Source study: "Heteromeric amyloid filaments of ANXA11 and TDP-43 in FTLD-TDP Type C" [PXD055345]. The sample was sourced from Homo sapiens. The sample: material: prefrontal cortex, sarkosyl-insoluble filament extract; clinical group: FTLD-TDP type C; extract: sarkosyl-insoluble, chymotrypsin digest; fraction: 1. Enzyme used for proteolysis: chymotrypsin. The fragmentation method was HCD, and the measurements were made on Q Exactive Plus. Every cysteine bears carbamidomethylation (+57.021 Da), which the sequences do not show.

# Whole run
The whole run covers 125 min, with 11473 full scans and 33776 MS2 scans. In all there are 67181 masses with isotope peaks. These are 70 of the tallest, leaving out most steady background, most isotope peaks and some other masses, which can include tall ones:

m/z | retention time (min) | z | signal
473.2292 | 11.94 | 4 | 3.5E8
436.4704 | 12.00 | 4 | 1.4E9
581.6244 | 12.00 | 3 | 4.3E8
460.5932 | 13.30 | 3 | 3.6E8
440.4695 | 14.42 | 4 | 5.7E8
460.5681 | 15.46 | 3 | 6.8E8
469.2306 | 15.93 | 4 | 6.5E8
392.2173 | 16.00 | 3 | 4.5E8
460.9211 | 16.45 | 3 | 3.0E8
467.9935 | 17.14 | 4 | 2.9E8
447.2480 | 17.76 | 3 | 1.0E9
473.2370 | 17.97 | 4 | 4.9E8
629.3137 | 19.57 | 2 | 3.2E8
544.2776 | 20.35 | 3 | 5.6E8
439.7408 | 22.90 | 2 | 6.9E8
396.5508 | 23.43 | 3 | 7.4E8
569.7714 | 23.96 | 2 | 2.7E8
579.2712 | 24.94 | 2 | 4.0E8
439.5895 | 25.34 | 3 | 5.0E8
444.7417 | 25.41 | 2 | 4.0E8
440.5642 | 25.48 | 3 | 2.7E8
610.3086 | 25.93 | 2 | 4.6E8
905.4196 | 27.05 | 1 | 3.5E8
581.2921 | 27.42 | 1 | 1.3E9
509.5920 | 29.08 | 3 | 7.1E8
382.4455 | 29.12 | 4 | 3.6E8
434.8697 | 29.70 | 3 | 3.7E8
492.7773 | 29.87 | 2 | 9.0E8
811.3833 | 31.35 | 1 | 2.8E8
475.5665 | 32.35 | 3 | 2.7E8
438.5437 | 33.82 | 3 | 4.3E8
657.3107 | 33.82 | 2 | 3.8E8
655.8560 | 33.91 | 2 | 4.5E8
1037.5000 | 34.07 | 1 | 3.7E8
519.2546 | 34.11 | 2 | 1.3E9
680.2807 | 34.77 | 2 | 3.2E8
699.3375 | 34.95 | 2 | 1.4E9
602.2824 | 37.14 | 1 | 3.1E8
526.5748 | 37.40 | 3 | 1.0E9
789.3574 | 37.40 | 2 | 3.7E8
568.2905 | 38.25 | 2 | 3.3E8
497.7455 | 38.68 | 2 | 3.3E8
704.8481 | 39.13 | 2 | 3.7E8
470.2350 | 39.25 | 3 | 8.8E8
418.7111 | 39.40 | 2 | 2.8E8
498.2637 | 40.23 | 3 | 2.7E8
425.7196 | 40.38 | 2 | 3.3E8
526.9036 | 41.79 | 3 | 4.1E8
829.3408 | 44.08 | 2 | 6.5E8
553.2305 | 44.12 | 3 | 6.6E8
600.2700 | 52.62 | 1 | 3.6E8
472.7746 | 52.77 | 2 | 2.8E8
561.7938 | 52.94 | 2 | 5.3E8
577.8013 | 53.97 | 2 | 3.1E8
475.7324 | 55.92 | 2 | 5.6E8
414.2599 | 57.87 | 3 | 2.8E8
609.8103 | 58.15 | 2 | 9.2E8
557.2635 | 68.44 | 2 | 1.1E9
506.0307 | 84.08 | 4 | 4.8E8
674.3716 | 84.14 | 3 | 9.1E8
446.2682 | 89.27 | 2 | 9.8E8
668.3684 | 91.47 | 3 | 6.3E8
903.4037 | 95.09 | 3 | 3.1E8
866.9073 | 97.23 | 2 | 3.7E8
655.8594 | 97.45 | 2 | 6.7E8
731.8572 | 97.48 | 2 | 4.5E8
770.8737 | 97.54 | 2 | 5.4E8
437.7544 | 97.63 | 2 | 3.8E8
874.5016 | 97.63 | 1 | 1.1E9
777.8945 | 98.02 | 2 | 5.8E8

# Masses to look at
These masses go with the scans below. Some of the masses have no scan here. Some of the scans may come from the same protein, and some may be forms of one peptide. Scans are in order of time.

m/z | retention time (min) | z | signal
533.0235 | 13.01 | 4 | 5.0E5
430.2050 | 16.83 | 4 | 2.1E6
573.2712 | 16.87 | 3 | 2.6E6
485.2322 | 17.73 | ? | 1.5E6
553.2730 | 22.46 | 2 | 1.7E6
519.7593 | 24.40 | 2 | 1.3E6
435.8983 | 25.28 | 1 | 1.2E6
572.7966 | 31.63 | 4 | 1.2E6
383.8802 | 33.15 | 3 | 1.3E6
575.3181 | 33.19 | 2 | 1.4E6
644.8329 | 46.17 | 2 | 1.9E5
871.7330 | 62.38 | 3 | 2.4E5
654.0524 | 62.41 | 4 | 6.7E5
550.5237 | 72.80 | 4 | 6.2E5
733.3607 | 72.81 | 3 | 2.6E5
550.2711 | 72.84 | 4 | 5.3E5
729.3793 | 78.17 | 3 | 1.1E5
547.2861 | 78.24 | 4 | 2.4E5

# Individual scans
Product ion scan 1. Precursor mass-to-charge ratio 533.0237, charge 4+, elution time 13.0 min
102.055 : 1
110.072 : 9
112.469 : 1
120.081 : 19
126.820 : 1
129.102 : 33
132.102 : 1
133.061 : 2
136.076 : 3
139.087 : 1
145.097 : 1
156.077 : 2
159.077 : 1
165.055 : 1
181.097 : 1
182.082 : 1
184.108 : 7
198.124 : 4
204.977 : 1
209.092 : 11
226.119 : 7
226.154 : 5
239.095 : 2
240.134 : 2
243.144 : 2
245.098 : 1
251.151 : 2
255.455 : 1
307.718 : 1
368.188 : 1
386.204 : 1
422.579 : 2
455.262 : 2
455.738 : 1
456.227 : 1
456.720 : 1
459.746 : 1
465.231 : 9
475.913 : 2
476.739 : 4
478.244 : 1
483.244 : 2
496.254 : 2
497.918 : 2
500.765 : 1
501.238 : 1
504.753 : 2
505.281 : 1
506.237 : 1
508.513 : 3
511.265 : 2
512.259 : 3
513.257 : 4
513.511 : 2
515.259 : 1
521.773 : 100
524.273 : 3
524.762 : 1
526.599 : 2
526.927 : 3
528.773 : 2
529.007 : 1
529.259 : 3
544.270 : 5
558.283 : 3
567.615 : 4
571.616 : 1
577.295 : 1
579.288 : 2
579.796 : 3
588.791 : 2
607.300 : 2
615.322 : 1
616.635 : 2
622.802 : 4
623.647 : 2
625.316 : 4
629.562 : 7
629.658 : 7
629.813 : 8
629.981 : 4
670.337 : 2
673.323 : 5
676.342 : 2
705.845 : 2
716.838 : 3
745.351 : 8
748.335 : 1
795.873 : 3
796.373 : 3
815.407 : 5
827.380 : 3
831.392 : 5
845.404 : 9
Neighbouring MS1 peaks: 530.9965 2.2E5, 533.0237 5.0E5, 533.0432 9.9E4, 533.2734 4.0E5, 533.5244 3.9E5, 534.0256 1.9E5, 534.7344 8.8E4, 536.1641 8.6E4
Possible sequences:
1. NKPKATGSTSDPGNRNRSEL, probability 99%
From: Ubiquitin carboxyl-terminal hydrolase CYLD (CYLD, Q9NQC7)
Labelled peaks: y1 (132.102); y9^2+ (521.773); y10^2+ (579.288); y11^2+ (622.802); y12^2+ (673.323); y13^2+ (716.838); y14^2+ (745.351); y15^2+ (795.873); y16^2+ (831.392); b2 (243.144); b11^2+ (544.270); b18^3+ (623.647); y9-17^2+ (513.257); b2-17 (226.119); b10-17^2+ (478.244); internal-PKATG (455.262); imm E (102.055); y15^2+ isotope (796.373)

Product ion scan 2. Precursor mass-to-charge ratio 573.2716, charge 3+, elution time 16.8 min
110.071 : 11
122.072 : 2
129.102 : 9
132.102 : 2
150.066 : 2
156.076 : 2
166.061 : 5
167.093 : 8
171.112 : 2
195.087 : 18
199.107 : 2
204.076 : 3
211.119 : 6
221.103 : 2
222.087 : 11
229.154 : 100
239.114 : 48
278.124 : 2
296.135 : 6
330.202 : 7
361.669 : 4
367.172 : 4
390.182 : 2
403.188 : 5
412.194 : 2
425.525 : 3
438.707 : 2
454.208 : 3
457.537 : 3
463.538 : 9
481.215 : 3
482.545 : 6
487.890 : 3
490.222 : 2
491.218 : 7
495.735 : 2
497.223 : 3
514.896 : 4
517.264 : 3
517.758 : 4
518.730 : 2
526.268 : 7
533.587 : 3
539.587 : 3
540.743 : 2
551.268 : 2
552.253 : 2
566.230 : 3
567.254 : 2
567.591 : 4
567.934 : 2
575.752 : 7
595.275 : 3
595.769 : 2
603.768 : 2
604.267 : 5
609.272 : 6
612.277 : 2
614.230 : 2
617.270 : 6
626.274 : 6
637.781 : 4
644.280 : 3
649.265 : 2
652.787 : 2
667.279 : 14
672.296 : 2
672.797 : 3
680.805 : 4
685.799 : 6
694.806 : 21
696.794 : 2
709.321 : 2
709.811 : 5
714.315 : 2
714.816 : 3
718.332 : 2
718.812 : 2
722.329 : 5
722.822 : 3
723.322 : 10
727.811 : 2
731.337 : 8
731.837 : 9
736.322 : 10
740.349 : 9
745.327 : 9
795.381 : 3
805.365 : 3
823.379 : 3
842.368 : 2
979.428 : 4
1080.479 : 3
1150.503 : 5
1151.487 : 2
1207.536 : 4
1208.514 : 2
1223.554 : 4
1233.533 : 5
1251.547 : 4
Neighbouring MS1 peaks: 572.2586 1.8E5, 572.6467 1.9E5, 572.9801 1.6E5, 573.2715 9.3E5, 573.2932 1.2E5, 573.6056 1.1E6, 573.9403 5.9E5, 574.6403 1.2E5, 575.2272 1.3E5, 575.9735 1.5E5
Possible sequences:
1. THGANADARGEHGNTPL, probability 98%
From: 85/88 kDa calcium-independent phospholipase A2 (PLA2G6, O60733)
Labelled peaks: y1 (132.102); y2 (229.154); y3 (330.202); y10^2+ (526.268); y15^2+ (740.349); y16^3+ (539.587); b2 (239.114); b3 (296.135); b4 (367.172); b5 (481.215); b6 (552.253); b7 (667.279); b11 (1080.479); b11^2+ (540.743); b12^2+ (609.272); b13^2+ (637.781); b14^2+ (694.806); b15^2+ (745.327); y10-18^2+ (517.264); y10-17^2+ (517.758); y15-18^2+ (731.337); y15-17^2+ (731.837); b2-18 (221.103); b3-18 (278.124); b7-18 (649.265); b9-18^2+ (438.707); b14-18^2+ (685.799); b15-18^2+ (736.322); a2 (211.119); precursor-17^3+ (567.591); internal-HG-28 (167.093); internal-TP-28 (171.112); internal-HG (195.087); internal-TP (199.107); imm H (110.071)

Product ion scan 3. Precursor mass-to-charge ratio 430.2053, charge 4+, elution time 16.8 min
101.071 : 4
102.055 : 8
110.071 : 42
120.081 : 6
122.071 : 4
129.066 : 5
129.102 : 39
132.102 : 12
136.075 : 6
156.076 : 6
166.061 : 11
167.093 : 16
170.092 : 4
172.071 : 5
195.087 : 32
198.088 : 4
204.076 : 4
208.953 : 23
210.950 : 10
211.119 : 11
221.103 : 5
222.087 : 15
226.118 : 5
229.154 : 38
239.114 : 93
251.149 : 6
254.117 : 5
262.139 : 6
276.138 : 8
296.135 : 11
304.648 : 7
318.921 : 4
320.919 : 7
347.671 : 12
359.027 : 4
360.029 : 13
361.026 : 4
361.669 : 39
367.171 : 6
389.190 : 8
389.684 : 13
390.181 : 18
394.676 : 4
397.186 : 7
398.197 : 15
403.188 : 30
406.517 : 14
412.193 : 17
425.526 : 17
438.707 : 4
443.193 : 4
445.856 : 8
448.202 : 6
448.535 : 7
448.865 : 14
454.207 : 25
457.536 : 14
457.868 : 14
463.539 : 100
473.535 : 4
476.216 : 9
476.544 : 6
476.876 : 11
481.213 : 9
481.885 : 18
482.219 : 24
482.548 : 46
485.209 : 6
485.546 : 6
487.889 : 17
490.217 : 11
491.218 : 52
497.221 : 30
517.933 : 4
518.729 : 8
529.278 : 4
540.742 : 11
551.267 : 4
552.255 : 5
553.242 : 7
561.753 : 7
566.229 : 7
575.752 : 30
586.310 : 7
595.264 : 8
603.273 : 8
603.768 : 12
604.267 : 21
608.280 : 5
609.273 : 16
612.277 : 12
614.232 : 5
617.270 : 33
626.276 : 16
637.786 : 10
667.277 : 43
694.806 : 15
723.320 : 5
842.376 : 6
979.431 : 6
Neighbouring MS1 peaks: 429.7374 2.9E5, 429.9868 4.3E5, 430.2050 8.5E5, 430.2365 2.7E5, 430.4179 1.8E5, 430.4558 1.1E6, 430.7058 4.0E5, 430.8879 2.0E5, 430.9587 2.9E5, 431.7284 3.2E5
Same neutral mass as scan 2, in a different charge state and at about the same time. Recurring here: scan 2's b6, b7, b11^2+, b12^2+, b13^2+, b14^2+, y1 and y2.
Possible sequences:
1. THGANADARGEHGNTPL, probability 99%
From: 85/88 kDa calcium-independent phospholipase A2 (PLA2G6, O60733)
Labelled peaks: y1 (132.102); y2 (229.154); b2 (239.114); b3 (296.135); b4 (367.171); b5 (481.213); b6 (552.255); b7 (667.277); b11^2+ (540.742); b12^2+ (609.273); b12^3+ (406.517); b13^2+ (637.786); b13^3+ (425.526); b14^2+ (694.806); b14^3+ (463.539); b15^3+ (497.221); b2-18 (221.103); b9-18^2+ (438.707); a2 (211.119); imm E (102.055); imm H (110.071)

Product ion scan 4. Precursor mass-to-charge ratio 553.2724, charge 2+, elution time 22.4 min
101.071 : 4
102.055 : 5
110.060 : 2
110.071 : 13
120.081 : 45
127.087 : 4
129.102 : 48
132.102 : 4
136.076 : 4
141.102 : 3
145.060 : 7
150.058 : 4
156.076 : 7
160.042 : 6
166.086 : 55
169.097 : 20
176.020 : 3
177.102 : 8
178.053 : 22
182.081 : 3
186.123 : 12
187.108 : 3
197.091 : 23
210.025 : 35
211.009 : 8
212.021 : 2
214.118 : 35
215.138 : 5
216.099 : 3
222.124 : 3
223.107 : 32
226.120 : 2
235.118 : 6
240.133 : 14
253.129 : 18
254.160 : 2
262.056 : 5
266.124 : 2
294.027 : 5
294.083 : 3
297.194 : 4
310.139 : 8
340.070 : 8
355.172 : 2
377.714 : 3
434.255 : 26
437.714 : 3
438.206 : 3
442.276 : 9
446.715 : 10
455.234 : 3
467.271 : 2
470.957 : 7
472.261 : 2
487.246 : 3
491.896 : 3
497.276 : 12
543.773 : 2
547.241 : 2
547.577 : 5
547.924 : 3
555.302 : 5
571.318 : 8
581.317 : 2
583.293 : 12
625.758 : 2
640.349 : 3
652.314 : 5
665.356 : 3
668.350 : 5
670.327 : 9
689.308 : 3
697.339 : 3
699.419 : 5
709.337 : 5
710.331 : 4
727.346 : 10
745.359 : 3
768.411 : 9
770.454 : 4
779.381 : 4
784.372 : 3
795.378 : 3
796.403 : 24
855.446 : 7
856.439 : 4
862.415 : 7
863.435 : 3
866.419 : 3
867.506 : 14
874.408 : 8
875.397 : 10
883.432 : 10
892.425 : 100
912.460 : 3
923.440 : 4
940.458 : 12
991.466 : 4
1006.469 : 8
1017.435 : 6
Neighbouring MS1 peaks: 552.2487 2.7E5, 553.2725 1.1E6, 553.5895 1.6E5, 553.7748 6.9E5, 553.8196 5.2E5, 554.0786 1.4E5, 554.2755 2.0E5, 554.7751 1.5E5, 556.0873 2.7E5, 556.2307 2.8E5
Possible sequences:
1. VNPRNSQSGF, probability 99%
From: 85/88 kDa calcium-independent phospholipase A2 (PLA2G6, O60733)
Labelled peaks: y1 (166.086); y2 (223.107); y3 (310.139); y7 (795.378); y8 (892.425); y8^2+ (446.715); y9 (1006.469); b2 (214.118); b4 (467.271); b5 (581.317); b6 (668.350); b7 (796.403); b8 (883.432); b9 (940.458); y8-18 (874.408); y8-17 (875.397); y8-18^2+ (437.714); b2-17 (197.091); b7-17 (779.381); b8-17 (866.419); b9-17 (923.440); a2 (186.123); a6 (640.349); a7 (768.411); a8 (855.446); a9 (912.460); internal-SG (145.060); internal-SQ (216.099); internal-PR (254.160); internal-PRNS (455.234); internal-PRNSQ (583.293); internal-PRNSQS (670.327); imm Q (101.071); imm F (120.081)

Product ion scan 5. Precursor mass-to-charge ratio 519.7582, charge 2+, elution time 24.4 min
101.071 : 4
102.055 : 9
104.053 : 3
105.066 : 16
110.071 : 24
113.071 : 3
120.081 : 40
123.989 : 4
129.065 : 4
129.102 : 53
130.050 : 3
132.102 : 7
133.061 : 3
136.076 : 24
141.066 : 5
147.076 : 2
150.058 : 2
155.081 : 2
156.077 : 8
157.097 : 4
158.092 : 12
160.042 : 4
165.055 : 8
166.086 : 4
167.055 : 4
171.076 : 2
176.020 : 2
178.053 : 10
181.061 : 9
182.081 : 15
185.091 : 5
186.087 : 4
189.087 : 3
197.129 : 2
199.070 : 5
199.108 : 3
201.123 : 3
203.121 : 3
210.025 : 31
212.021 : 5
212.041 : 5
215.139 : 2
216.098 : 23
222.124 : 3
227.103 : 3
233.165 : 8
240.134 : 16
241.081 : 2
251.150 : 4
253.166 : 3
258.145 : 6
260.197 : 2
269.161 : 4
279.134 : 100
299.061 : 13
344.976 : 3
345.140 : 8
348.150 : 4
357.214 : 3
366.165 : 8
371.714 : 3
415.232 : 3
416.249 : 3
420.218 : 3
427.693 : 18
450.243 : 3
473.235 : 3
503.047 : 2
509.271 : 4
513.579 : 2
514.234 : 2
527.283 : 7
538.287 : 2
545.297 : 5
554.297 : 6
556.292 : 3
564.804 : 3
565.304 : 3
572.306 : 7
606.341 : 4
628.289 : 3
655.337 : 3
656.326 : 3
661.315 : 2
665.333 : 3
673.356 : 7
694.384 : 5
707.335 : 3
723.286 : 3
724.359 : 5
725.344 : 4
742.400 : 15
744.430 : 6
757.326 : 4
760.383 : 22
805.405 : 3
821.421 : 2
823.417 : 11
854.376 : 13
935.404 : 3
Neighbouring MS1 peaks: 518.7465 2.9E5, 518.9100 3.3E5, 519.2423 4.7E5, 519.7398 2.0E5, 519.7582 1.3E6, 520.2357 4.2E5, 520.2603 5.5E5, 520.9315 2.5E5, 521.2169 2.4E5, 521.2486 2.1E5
Possible sequences:
1. SQEKVTSPY, probability 99%
From: Ubiquitin carboxyl-terminal hydrolase CYLD (CYLD, Q9NQC7)
Labelled peaks: y1 (182.081); y2 (279.134); y3 (366.165); y6 (694.384); y7 (823.417); b2 (216.098); b3 (345.140); b4 (473.235); b5 (572.306); b6 (673.356); b7 (760.383); y3-18 (348.150); y7-18 (805.405); b2-17 (199.070); b5-18 (554.297); b6-18 (655.337); b6-17 (656.326); b8-18^2+ (420.218); internal-EKV (357.214); internal-KVTS (416.249); imm Q (101.071); imm E (102.055); imm Y (136.076)

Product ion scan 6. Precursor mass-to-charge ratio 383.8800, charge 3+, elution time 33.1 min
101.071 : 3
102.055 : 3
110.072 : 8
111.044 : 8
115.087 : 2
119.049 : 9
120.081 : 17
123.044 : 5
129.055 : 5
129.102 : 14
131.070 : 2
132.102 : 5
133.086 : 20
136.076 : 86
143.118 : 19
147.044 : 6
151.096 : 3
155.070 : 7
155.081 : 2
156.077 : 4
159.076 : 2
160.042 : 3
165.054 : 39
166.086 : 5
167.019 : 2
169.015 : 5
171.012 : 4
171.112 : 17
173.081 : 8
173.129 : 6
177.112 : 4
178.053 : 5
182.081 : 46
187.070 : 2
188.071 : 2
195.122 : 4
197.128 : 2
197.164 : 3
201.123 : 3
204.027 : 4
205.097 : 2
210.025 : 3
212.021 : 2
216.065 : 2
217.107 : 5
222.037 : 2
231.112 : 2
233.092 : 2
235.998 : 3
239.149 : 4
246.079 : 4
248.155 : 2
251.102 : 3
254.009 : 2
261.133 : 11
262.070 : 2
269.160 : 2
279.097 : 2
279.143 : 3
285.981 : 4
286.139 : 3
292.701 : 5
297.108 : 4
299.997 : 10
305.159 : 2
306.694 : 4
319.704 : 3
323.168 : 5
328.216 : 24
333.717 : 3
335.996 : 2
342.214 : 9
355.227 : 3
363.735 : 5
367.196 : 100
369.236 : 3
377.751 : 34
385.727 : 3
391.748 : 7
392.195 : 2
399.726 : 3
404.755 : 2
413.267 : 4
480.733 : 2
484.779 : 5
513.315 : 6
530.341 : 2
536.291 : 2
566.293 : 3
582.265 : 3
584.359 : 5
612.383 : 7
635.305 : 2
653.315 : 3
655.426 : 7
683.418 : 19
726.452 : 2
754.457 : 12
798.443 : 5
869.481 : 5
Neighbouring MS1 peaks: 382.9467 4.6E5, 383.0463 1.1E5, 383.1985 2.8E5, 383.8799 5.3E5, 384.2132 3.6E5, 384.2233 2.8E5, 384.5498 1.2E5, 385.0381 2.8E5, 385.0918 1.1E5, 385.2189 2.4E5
Possible sequences:
1. RVKEVAVADY, probability 99%
From: 85/88 kDa calcium-independent phospholipase A2 (PLA2G6, O60733)
Labelled peaks: y1 (182.081); y2 (297.108); b4 (513.315); b5 (612.383); b5^2+ (306.694); b6 (683.418); b6^2+ (342.214); b7^2+ (391.748); b9^2+ (484.779); y2-18 (279.097); b2-17 (239.149); b2-17^2+ (120.081); b4-18^2+ (248.155); a6 (655.426); internal-VAD (286.139); imm E (102.055); imm Y (136.076)

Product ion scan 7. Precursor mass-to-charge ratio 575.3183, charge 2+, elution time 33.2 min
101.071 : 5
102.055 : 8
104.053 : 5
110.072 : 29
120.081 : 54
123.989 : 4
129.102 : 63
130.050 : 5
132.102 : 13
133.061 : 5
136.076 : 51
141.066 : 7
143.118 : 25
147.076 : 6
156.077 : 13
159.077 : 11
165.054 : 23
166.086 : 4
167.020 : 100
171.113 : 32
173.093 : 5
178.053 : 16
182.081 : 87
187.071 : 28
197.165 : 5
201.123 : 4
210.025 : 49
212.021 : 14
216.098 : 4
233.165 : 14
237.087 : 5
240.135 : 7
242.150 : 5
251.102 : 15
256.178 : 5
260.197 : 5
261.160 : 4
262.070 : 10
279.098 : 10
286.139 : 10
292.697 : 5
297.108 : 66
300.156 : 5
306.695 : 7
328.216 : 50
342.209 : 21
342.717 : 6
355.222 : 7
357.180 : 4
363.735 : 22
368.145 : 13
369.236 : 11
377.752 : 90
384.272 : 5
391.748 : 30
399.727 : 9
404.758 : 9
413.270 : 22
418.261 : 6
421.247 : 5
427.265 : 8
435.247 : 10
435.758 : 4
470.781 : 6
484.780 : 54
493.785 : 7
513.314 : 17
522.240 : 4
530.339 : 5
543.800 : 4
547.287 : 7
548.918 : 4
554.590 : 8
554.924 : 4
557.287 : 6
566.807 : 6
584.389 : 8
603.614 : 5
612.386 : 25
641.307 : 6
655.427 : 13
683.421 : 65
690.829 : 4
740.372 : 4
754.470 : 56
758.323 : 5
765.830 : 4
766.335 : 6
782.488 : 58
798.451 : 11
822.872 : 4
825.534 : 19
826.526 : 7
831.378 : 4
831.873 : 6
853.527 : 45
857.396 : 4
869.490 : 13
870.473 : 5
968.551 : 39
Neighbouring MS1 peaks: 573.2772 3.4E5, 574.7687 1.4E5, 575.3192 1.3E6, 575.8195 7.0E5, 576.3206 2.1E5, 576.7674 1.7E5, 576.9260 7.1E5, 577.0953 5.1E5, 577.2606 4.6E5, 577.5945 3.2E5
Same neutral mass as scan 6, at another charge and at about the same time. Shared peaks include that scan's b5, b5^2+, b6, b6^2+, b7^2+, b9^2+, y1 and y2.
Possible sequences:
1. RVKEVAVADY, probability 99%
From: 85/88 kDa calcium-independent phospholipase A2 (PLA2G6, O60733)
Labelled peaks: y1 (182.081); y2 (297.108); y3 (368.145); b2 (256.178); b3 (384.272); b4 (513.314); b5 (612.386); b5^2+ (306.695); b6 (683.421); b6^2+ (342.209); b7 (782.488); b7^2+ (391.748); b8 (853.527); b8^2+ (427.265); b9 (968.551); b9^2+ (484.780); y2-18 (279.098); b8-18^2+ (418.261); a5 (584.389); a6 (655.427); a8 (825.534); precursor-17^2+ (566.807); internal-AVA (242.150); internal-VAD (286.139); internal-EVA (300.156); internal-AVAD (357.180); imm E (102.055); imm Y (136.076)

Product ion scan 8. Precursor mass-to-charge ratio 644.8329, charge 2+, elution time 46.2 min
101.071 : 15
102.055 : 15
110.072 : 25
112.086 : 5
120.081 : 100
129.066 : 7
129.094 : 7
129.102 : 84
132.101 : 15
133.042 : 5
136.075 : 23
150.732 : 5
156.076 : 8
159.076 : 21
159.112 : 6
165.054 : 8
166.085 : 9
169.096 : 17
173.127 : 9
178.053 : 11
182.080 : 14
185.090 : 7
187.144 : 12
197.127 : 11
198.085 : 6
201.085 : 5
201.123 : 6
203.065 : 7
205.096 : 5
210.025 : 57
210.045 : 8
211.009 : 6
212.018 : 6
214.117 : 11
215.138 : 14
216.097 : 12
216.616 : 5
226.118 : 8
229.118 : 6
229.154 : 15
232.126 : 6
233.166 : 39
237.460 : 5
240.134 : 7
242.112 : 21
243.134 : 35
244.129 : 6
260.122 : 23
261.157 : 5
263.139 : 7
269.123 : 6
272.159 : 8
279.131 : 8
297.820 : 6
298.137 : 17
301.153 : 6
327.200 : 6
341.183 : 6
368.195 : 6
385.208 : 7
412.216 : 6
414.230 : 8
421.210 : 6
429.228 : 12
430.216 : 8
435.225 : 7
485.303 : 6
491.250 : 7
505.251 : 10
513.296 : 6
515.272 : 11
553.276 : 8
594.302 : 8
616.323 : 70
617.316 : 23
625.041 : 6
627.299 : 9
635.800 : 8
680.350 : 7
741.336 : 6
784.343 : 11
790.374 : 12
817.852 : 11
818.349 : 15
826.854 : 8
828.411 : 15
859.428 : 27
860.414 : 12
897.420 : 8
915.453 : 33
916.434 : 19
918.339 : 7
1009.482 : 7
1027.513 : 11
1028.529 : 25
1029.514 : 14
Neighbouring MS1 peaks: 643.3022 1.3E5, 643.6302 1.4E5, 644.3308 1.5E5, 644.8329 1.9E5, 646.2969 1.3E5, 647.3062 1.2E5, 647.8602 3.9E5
Possible sequences:
1. TGTLSDRQPAEL isolated at M+1, probability 99%
From: 85/88 kDa calcium-independent phospholipase A2 (PLA2G6, O60733)
Labelled peaks: y1 (132.101); y4 (429.228); y7 (828.411); y8 (915.453); y9 (1028.529); b2 (159.076); b3 (260.122); b8 (859.428); b8^2+ (430.216); b10 (1027.513); y2-18 (243.134); b3-18 (242.112); b8-18^2+ (421.210); b10-18^2+ (505.251); a3 (232.126); internal-GTL (272.159); internal-PAE (298.137); imm Q (101.071); imm E (102.055); imm R-17 (112.086)

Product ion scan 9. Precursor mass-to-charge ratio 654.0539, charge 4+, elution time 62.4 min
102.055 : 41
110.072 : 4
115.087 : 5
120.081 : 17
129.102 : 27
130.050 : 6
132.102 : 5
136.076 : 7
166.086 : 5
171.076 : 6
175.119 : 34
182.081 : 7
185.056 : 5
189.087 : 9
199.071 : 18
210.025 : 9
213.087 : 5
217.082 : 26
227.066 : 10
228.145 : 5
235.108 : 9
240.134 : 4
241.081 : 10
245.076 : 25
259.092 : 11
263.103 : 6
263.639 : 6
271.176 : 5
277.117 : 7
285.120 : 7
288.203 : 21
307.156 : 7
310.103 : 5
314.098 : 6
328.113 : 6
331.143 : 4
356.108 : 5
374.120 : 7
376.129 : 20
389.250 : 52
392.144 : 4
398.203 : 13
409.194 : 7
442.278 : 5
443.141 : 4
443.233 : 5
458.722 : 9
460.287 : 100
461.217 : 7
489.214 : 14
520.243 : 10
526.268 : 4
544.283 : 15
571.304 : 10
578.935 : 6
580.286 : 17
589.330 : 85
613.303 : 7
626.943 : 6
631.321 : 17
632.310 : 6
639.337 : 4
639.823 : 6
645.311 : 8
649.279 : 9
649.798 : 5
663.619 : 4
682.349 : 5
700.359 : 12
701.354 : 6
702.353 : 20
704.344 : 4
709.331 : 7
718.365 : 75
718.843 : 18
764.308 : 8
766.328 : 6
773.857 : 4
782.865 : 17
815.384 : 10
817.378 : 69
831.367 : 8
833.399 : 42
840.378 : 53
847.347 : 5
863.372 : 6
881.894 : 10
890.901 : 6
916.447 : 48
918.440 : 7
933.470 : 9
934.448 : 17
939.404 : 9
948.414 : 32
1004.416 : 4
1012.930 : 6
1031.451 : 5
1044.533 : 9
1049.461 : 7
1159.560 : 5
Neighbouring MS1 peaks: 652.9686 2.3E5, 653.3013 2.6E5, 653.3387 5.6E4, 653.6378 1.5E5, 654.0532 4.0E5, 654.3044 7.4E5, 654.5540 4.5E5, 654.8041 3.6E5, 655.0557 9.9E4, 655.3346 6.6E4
Possible sequences:
1. ARQSTSADVKDFEEDTDEEATLR, probability 99%
From: Polyadenylate-binding protein 1-like 2 (PABPC1L2A, Q5JQF8)
Labelled peaks: y1 (175.119); y2 (288.203); y3 (389.250); y4 (460.287); y5 (589.330); y6 (718.365); y7 (833.399); y8 (934.448); b2 (228.145); b4 (443.233); b5 (544.283); b6 (631.321); b7 (702.353); b8 (817.378); b8^2+ (409.194); b9 (916.447); b9^2+ (458.722); b10 (1044.533); b11 (1159.560); b11^2+ (580.286); b14^2+ (782.865); b15^2+ (840.378); b16^2+ (890.901); b17^2+ (948.414); b18^2+ (1012.930); y2-17 (271.176); y4-18 (442.278); y6-18 (700.359); y7-18 (815.384); b5-18 (526.268); b5-18^2+ (263.639); b6-18 (613.303); b6-18^2+ (307.156); b12-17^2+ (645.311); b13-18^2+ (709.331); b14-18^2+ (773.857); b15-18^2+ (831.367); b16-18^2+ (881.894); b17-18^2+ (939.404); b18-17^2+ (1004.416); precursor-17^4+ (649.798); internal-ST-18 (171.076); internal-ST (189.087); internal-DT-18 (199.071); internal-DT (217.082); internal-ED-18 (227.066); internal-DF-28 (235.108); internal-EE-18 (241.081); internal-ED (245.076); internal-EE (259.092); internal-DF (263.103); internal-FE (277.117); internal-EED-18 (356.108); internal-EED (374.120); internal-DFE (392.144); internal-KDFE (520.243); imm E (102.055); imm F (120.081)

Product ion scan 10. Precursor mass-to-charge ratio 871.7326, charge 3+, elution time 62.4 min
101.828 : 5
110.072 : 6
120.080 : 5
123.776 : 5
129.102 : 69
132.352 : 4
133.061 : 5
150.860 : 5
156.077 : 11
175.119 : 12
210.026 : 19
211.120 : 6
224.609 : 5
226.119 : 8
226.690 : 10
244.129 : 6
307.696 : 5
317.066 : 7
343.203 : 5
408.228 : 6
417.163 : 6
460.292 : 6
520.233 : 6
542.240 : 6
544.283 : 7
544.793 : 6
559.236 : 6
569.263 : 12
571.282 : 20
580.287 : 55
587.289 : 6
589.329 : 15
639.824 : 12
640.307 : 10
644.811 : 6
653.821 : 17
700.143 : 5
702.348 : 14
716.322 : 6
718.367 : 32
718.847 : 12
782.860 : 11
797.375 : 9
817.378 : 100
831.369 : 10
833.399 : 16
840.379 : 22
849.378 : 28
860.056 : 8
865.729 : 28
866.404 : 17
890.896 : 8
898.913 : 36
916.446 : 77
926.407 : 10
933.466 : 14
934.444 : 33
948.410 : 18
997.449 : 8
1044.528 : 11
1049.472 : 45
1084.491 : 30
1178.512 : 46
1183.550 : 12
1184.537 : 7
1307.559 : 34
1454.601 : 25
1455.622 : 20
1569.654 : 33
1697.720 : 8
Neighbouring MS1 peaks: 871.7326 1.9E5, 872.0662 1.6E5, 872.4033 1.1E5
The same neutral mass as scan 9, at another charge and at about the same time. The peaks in common include scan 9's b16^2+, b17^2+, y1, y4, y5, y6, y7 and y8.
Possible sequences:
1. ARQSTSADVKDFEEDTDEEATLR, probability 99%
From: Polyadenylate-binding protein 1-like 2 (PABPC1L2A, Q5JQF8)
Labelled peaks: y1 (175.119); y4 (460.292); y5 (589.329); y6 (718.367); y7 (833.399); y8 (934.444); y9 (1049.472); y10 (1178.512); y11 (1307.559); y13 (1569.654); y14^2+ (849.378); y15^2+ (898.913); b5 (544.283); b7 (702.348); b8 (817.378); b9 (916.446); b10 (1044.528); b11^2+ (580.287); b12^2+ (653.821); b14^2+ (782.860); b15^2+ (840.379); b16^2+ (890.896); b17^2+ (948.410); y21-18^2+ (1184.537); b2-17 (211.120); b11-18^2+ (571.282); b12-18^2+ (644.811); b15-18^2+ (831.369); precursor-18^3+ (865.729); internal-KD (244.129); imm F (120.080)

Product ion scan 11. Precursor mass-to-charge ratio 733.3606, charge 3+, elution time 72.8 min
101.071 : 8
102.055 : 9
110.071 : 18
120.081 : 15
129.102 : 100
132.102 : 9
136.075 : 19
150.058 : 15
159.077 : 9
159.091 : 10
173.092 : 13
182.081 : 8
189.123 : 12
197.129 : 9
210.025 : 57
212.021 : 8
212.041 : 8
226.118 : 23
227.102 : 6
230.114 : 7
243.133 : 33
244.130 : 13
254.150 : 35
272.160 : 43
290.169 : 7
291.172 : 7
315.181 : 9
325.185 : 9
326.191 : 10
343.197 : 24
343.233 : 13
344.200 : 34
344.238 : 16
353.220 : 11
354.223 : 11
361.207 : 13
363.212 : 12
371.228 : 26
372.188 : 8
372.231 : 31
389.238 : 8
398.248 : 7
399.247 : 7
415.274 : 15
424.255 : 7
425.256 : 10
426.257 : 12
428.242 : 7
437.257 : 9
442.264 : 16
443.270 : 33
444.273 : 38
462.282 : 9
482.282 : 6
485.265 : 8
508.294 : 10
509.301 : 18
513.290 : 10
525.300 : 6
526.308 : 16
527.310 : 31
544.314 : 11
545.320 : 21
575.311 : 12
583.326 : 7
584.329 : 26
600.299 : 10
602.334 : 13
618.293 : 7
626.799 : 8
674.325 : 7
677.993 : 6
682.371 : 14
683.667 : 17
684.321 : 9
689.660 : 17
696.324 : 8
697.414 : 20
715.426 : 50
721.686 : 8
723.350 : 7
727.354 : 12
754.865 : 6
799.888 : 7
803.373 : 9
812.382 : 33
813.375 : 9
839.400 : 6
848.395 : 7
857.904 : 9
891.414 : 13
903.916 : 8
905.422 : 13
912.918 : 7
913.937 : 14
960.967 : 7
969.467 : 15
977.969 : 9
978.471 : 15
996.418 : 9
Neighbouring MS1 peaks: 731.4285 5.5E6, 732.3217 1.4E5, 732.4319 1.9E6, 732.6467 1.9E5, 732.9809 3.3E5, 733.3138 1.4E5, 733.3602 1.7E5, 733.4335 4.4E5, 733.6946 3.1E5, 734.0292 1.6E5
Possible sequences:
1. DKQLDEREHTIEEWKEL, probability 99%
From: Mitogen-activated protein kinase 10 (MAPK10, P53779) (or a close relative)
Labelled peaks: y1 (132.102); y3 (389.238); y4 (575.311); y12^2+ (799.888); y14^2+ (913.937); y15^2+ (977.969); b2 (244.130); b3 (372.188); b4 (485.265); b5 (600.299); b10^2+ (626.799); b13^2+ (812.382); b14^2+ (905.422); b15^2+ (969.467); y2-18 (243.133); y3-18 (371.228); y13-18^2+ (848.395); b2-18 (226.118); b2-17 (227.102); b10-17^2+ (618.293); b11-18^2+ (674.325); b13-18^2+ (803.373); b15-17^2+ (960.967); a3 (344.200); precursor-18^3+ (727.354); imm Q (101.071); imm E (102.055); imm H (110.071); imm W (159.091); y15^2+ isotope (978.471)

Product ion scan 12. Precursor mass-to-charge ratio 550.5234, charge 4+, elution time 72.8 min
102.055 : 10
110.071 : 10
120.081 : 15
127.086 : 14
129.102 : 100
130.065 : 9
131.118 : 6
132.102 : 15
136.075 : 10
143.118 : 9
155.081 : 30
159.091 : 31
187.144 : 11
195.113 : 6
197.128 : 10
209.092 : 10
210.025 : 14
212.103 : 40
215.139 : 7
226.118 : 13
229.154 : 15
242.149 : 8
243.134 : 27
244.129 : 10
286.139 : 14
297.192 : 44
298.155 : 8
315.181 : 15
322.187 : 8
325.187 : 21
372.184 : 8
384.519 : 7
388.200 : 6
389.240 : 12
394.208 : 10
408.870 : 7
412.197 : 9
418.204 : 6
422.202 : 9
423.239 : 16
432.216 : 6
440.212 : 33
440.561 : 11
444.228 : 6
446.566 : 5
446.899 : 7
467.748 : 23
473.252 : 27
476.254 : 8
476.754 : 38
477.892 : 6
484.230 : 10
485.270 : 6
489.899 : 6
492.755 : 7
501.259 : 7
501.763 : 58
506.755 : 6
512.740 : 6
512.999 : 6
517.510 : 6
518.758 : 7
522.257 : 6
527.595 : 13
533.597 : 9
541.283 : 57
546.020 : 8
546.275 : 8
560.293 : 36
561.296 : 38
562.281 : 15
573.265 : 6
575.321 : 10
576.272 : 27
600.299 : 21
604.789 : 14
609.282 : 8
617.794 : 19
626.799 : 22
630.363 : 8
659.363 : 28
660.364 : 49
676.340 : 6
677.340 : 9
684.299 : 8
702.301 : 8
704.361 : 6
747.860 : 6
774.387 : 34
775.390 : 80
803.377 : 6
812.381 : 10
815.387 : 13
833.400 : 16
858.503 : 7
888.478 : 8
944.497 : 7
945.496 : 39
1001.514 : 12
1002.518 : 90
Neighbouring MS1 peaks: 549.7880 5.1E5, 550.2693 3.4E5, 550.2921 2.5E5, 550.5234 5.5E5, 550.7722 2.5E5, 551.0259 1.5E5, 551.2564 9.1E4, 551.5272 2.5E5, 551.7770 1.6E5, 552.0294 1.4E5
Possible sequences:
1. DKQLDEREHTIEEWKEL isolated at M+1, probability 99%
From: Mitogen-activated protein kinase 10 (MAPK10, P53779) (or a close relative)
Labelled peaks: y1 (132.102); y3 (389.240); y4 (575.321); y5 (704.361); y6 (833.400); y12^3+ (533.597); b2 (244.129); b3 (372.184); b4 (485.270); b5 (600.299); b9^2+ (576.272); b9^3+ (384.519); b10^2+ (626.799); b10^3+ (418.204); b12^2+ (747.860); b13^2+ (812.381); y2-18 (243.134); y6-18 (815.387); b2-18 (226.118); b10-18^2+ (617.794); b13-18^2+ (803.377); precursor-17^4+ (546.020); imm E (102.055); imm H (110.071); imm W (159.091); precursor-17^4+ isotope (546.275)

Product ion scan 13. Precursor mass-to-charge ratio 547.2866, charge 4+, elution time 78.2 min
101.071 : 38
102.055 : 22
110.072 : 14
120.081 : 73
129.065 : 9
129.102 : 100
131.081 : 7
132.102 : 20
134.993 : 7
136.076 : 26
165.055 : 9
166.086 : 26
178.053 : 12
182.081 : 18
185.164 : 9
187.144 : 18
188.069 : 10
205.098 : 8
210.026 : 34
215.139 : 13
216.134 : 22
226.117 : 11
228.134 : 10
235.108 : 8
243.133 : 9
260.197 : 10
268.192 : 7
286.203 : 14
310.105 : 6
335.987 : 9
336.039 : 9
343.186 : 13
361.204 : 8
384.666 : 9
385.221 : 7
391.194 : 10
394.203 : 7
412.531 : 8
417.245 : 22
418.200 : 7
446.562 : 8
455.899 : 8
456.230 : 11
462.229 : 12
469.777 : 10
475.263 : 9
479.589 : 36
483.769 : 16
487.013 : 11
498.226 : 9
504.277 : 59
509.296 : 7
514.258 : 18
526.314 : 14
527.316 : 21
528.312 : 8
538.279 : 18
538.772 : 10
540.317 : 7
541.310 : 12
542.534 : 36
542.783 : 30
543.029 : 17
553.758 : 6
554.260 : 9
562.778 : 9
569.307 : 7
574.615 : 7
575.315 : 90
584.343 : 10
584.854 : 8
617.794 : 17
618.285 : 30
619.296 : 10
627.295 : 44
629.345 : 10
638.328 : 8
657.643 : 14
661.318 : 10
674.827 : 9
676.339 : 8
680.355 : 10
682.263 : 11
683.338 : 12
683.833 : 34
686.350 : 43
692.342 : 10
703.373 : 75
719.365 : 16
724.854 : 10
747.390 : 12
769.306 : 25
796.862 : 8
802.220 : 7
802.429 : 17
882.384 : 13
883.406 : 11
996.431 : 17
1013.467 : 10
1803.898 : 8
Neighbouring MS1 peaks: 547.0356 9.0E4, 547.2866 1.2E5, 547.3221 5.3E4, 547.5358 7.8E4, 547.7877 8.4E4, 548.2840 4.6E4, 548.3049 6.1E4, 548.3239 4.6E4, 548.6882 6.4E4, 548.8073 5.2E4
Possible sequences:
1. QQEREDLNKELVQASERL isolated at M+1, probability 90%
From: Serine/threonine-protein kinase MRCK alpha (CDC42BPA, Q5VT25)
Labelled peaks: y1 (132.102); y3 (417.245); y4 (504.277); y5 (575.315); y6 (703.373); b8 (1013.467); b11^2+ (692.342); y6-18^2+ (343.186); b6-17 (769.306); b6-18^2+ (384.666); b8-17 (996.431); b8-18^2+ (498.226); b10-17^2+ (627.295); b11-18^2+ (683.338); b11-17^2+ (683.833); a1 (101.071); precursor-18^4+ (542.534); precursor-17^4+ (542.783); internal-REDL (514.258); imm E (102.055); precursor-17^4+ isotope (543.029)

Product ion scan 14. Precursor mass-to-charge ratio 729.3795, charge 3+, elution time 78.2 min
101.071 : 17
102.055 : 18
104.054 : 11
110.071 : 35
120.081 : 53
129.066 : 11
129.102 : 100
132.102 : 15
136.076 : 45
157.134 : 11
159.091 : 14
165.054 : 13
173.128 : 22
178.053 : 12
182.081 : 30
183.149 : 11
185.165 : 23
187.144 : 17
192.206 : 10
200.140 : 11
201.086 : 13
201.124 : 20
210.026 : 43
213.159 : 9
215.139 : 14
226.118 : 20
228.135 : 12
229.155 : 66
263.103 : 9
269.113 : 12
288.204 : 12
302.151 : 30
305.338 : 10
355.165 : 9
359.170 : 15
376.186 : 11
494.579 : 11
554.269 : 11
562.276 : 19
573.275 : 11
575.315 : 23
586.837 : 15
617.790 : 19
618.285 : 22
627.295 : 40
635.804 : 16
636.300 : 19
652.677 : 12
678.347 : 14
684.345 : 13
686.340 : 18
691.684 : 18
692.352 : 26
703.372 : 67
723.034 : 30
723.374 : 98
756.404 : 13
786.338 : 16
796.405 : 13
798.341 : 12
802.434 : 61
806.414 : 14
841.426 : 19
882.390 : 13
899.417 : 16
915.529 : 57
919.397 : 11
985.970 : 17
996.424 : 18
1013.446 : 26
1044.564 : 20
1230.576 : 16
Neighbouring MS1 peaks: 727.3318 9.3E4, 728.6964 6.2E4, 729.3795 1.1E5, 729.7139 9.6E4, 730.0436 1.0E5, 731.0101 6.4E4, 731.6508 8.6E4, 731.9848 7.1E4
Possible sequences:
1. QQEREDLNKELVQASERL isolated at M+1, probability 99%
From: Serine/threonine-protein kinase MRCK alpha (CDC42BPA, Q5VT25)
Labelled peaks: y1 (132.102); y2 (288.204); y5 (575.315); y6 (703.372); y7 (802.434); y8 (915.529); y9 (1044.564); y10^2+ (586.837); b6 (786.338); b7 (899.417); b8 (1013.446); b10^2+ (635.804); b11^2+ (692.352); b14^2+ (841.426); y6-17 (686.340); b7-17 (882.390); b8-17 (996.424); b9-18^2+ (562.276); b10-17^2+ (627.295); a1 (101.071); precursor-18^3+ (723.034); precursor-17^3+ (723.374); imm E (102.055); b10^2+ isotope (636.300)

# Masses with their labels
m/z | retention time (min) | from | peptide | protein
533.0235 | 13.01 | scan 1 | NKPKATGSTSDPGNRNRSEL | CYLD
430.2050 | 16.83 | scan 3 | THGANADARGEHGNTPL | PLA2G6
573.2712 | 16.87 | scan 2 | THGANADARGEHGNTPL | PLA2G6
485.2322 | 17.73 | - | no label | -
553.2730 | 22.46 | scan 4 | VNPRNSQSGF | PLA2G6
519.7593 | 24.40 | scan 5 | SQEKVTSPY | CYLD
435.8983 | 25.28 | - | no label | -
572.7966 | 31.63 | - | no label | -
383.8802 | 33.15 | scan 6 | RVKEVAVADY | PLA2G6
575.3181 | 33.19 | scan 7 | RVKEVAVADY | PLA2G6
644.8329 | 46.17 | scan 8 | TGTLSDRQPAEL isolated at M+1 | PLA2G6
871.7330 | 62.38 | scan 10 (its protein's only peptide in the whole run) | ARQSTSADVKDFEEDTDEEATLR | PABPC1L2A (rests on one peptide)
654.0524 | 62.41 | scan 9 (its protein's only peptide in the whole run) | ARQSTSADVKDFEEDTDEEATLR | PABPC1L2A (rests on one peptide)
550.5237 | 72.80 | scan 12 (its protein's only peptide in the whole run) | DKQLDEREHTIEEWKEL isolated at M+1 | MAPK10 (or a close relative) (rests on one peptide)
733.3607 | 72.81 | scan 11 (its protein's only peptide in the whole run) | DKQLDEREHTIEEWKEL | MAPK10 (or a close relative) (rests on one peptide)
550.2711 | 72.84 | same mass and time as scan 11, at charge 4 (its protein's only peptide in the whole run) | DKQLDEREHTIEEWKEL | MAPK10 (or a close relative) (rests on one peptide)
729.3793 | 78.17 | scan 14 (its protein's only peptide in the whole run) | QQEREDLNKELVQASERL isolated at M+1 | CDC42BPA (rests on one peptide)
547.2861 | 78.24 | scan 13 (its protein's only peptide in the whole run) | QQEREDLNKELVQASERL isolated at M+1 | CDC42BPA (rests on one peptide)

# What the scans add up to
- Scans 1 and 5: 2 peptides of Ubiquitin carboxyl-terminal hydrolase CYLD (CYLD, Q9NQC7). These scans cover residues 7-15 and 335-354 of its 956 residues.
- Scans 2, 3, 4, 6, 7 and 8: 4 peptides of 85/88 kDa calcium-independent phospholipase A2 (PLA2G6, O60733). These scans cover residues 23-32, 60-69, 338-354 and 585-596 of its 806 residues.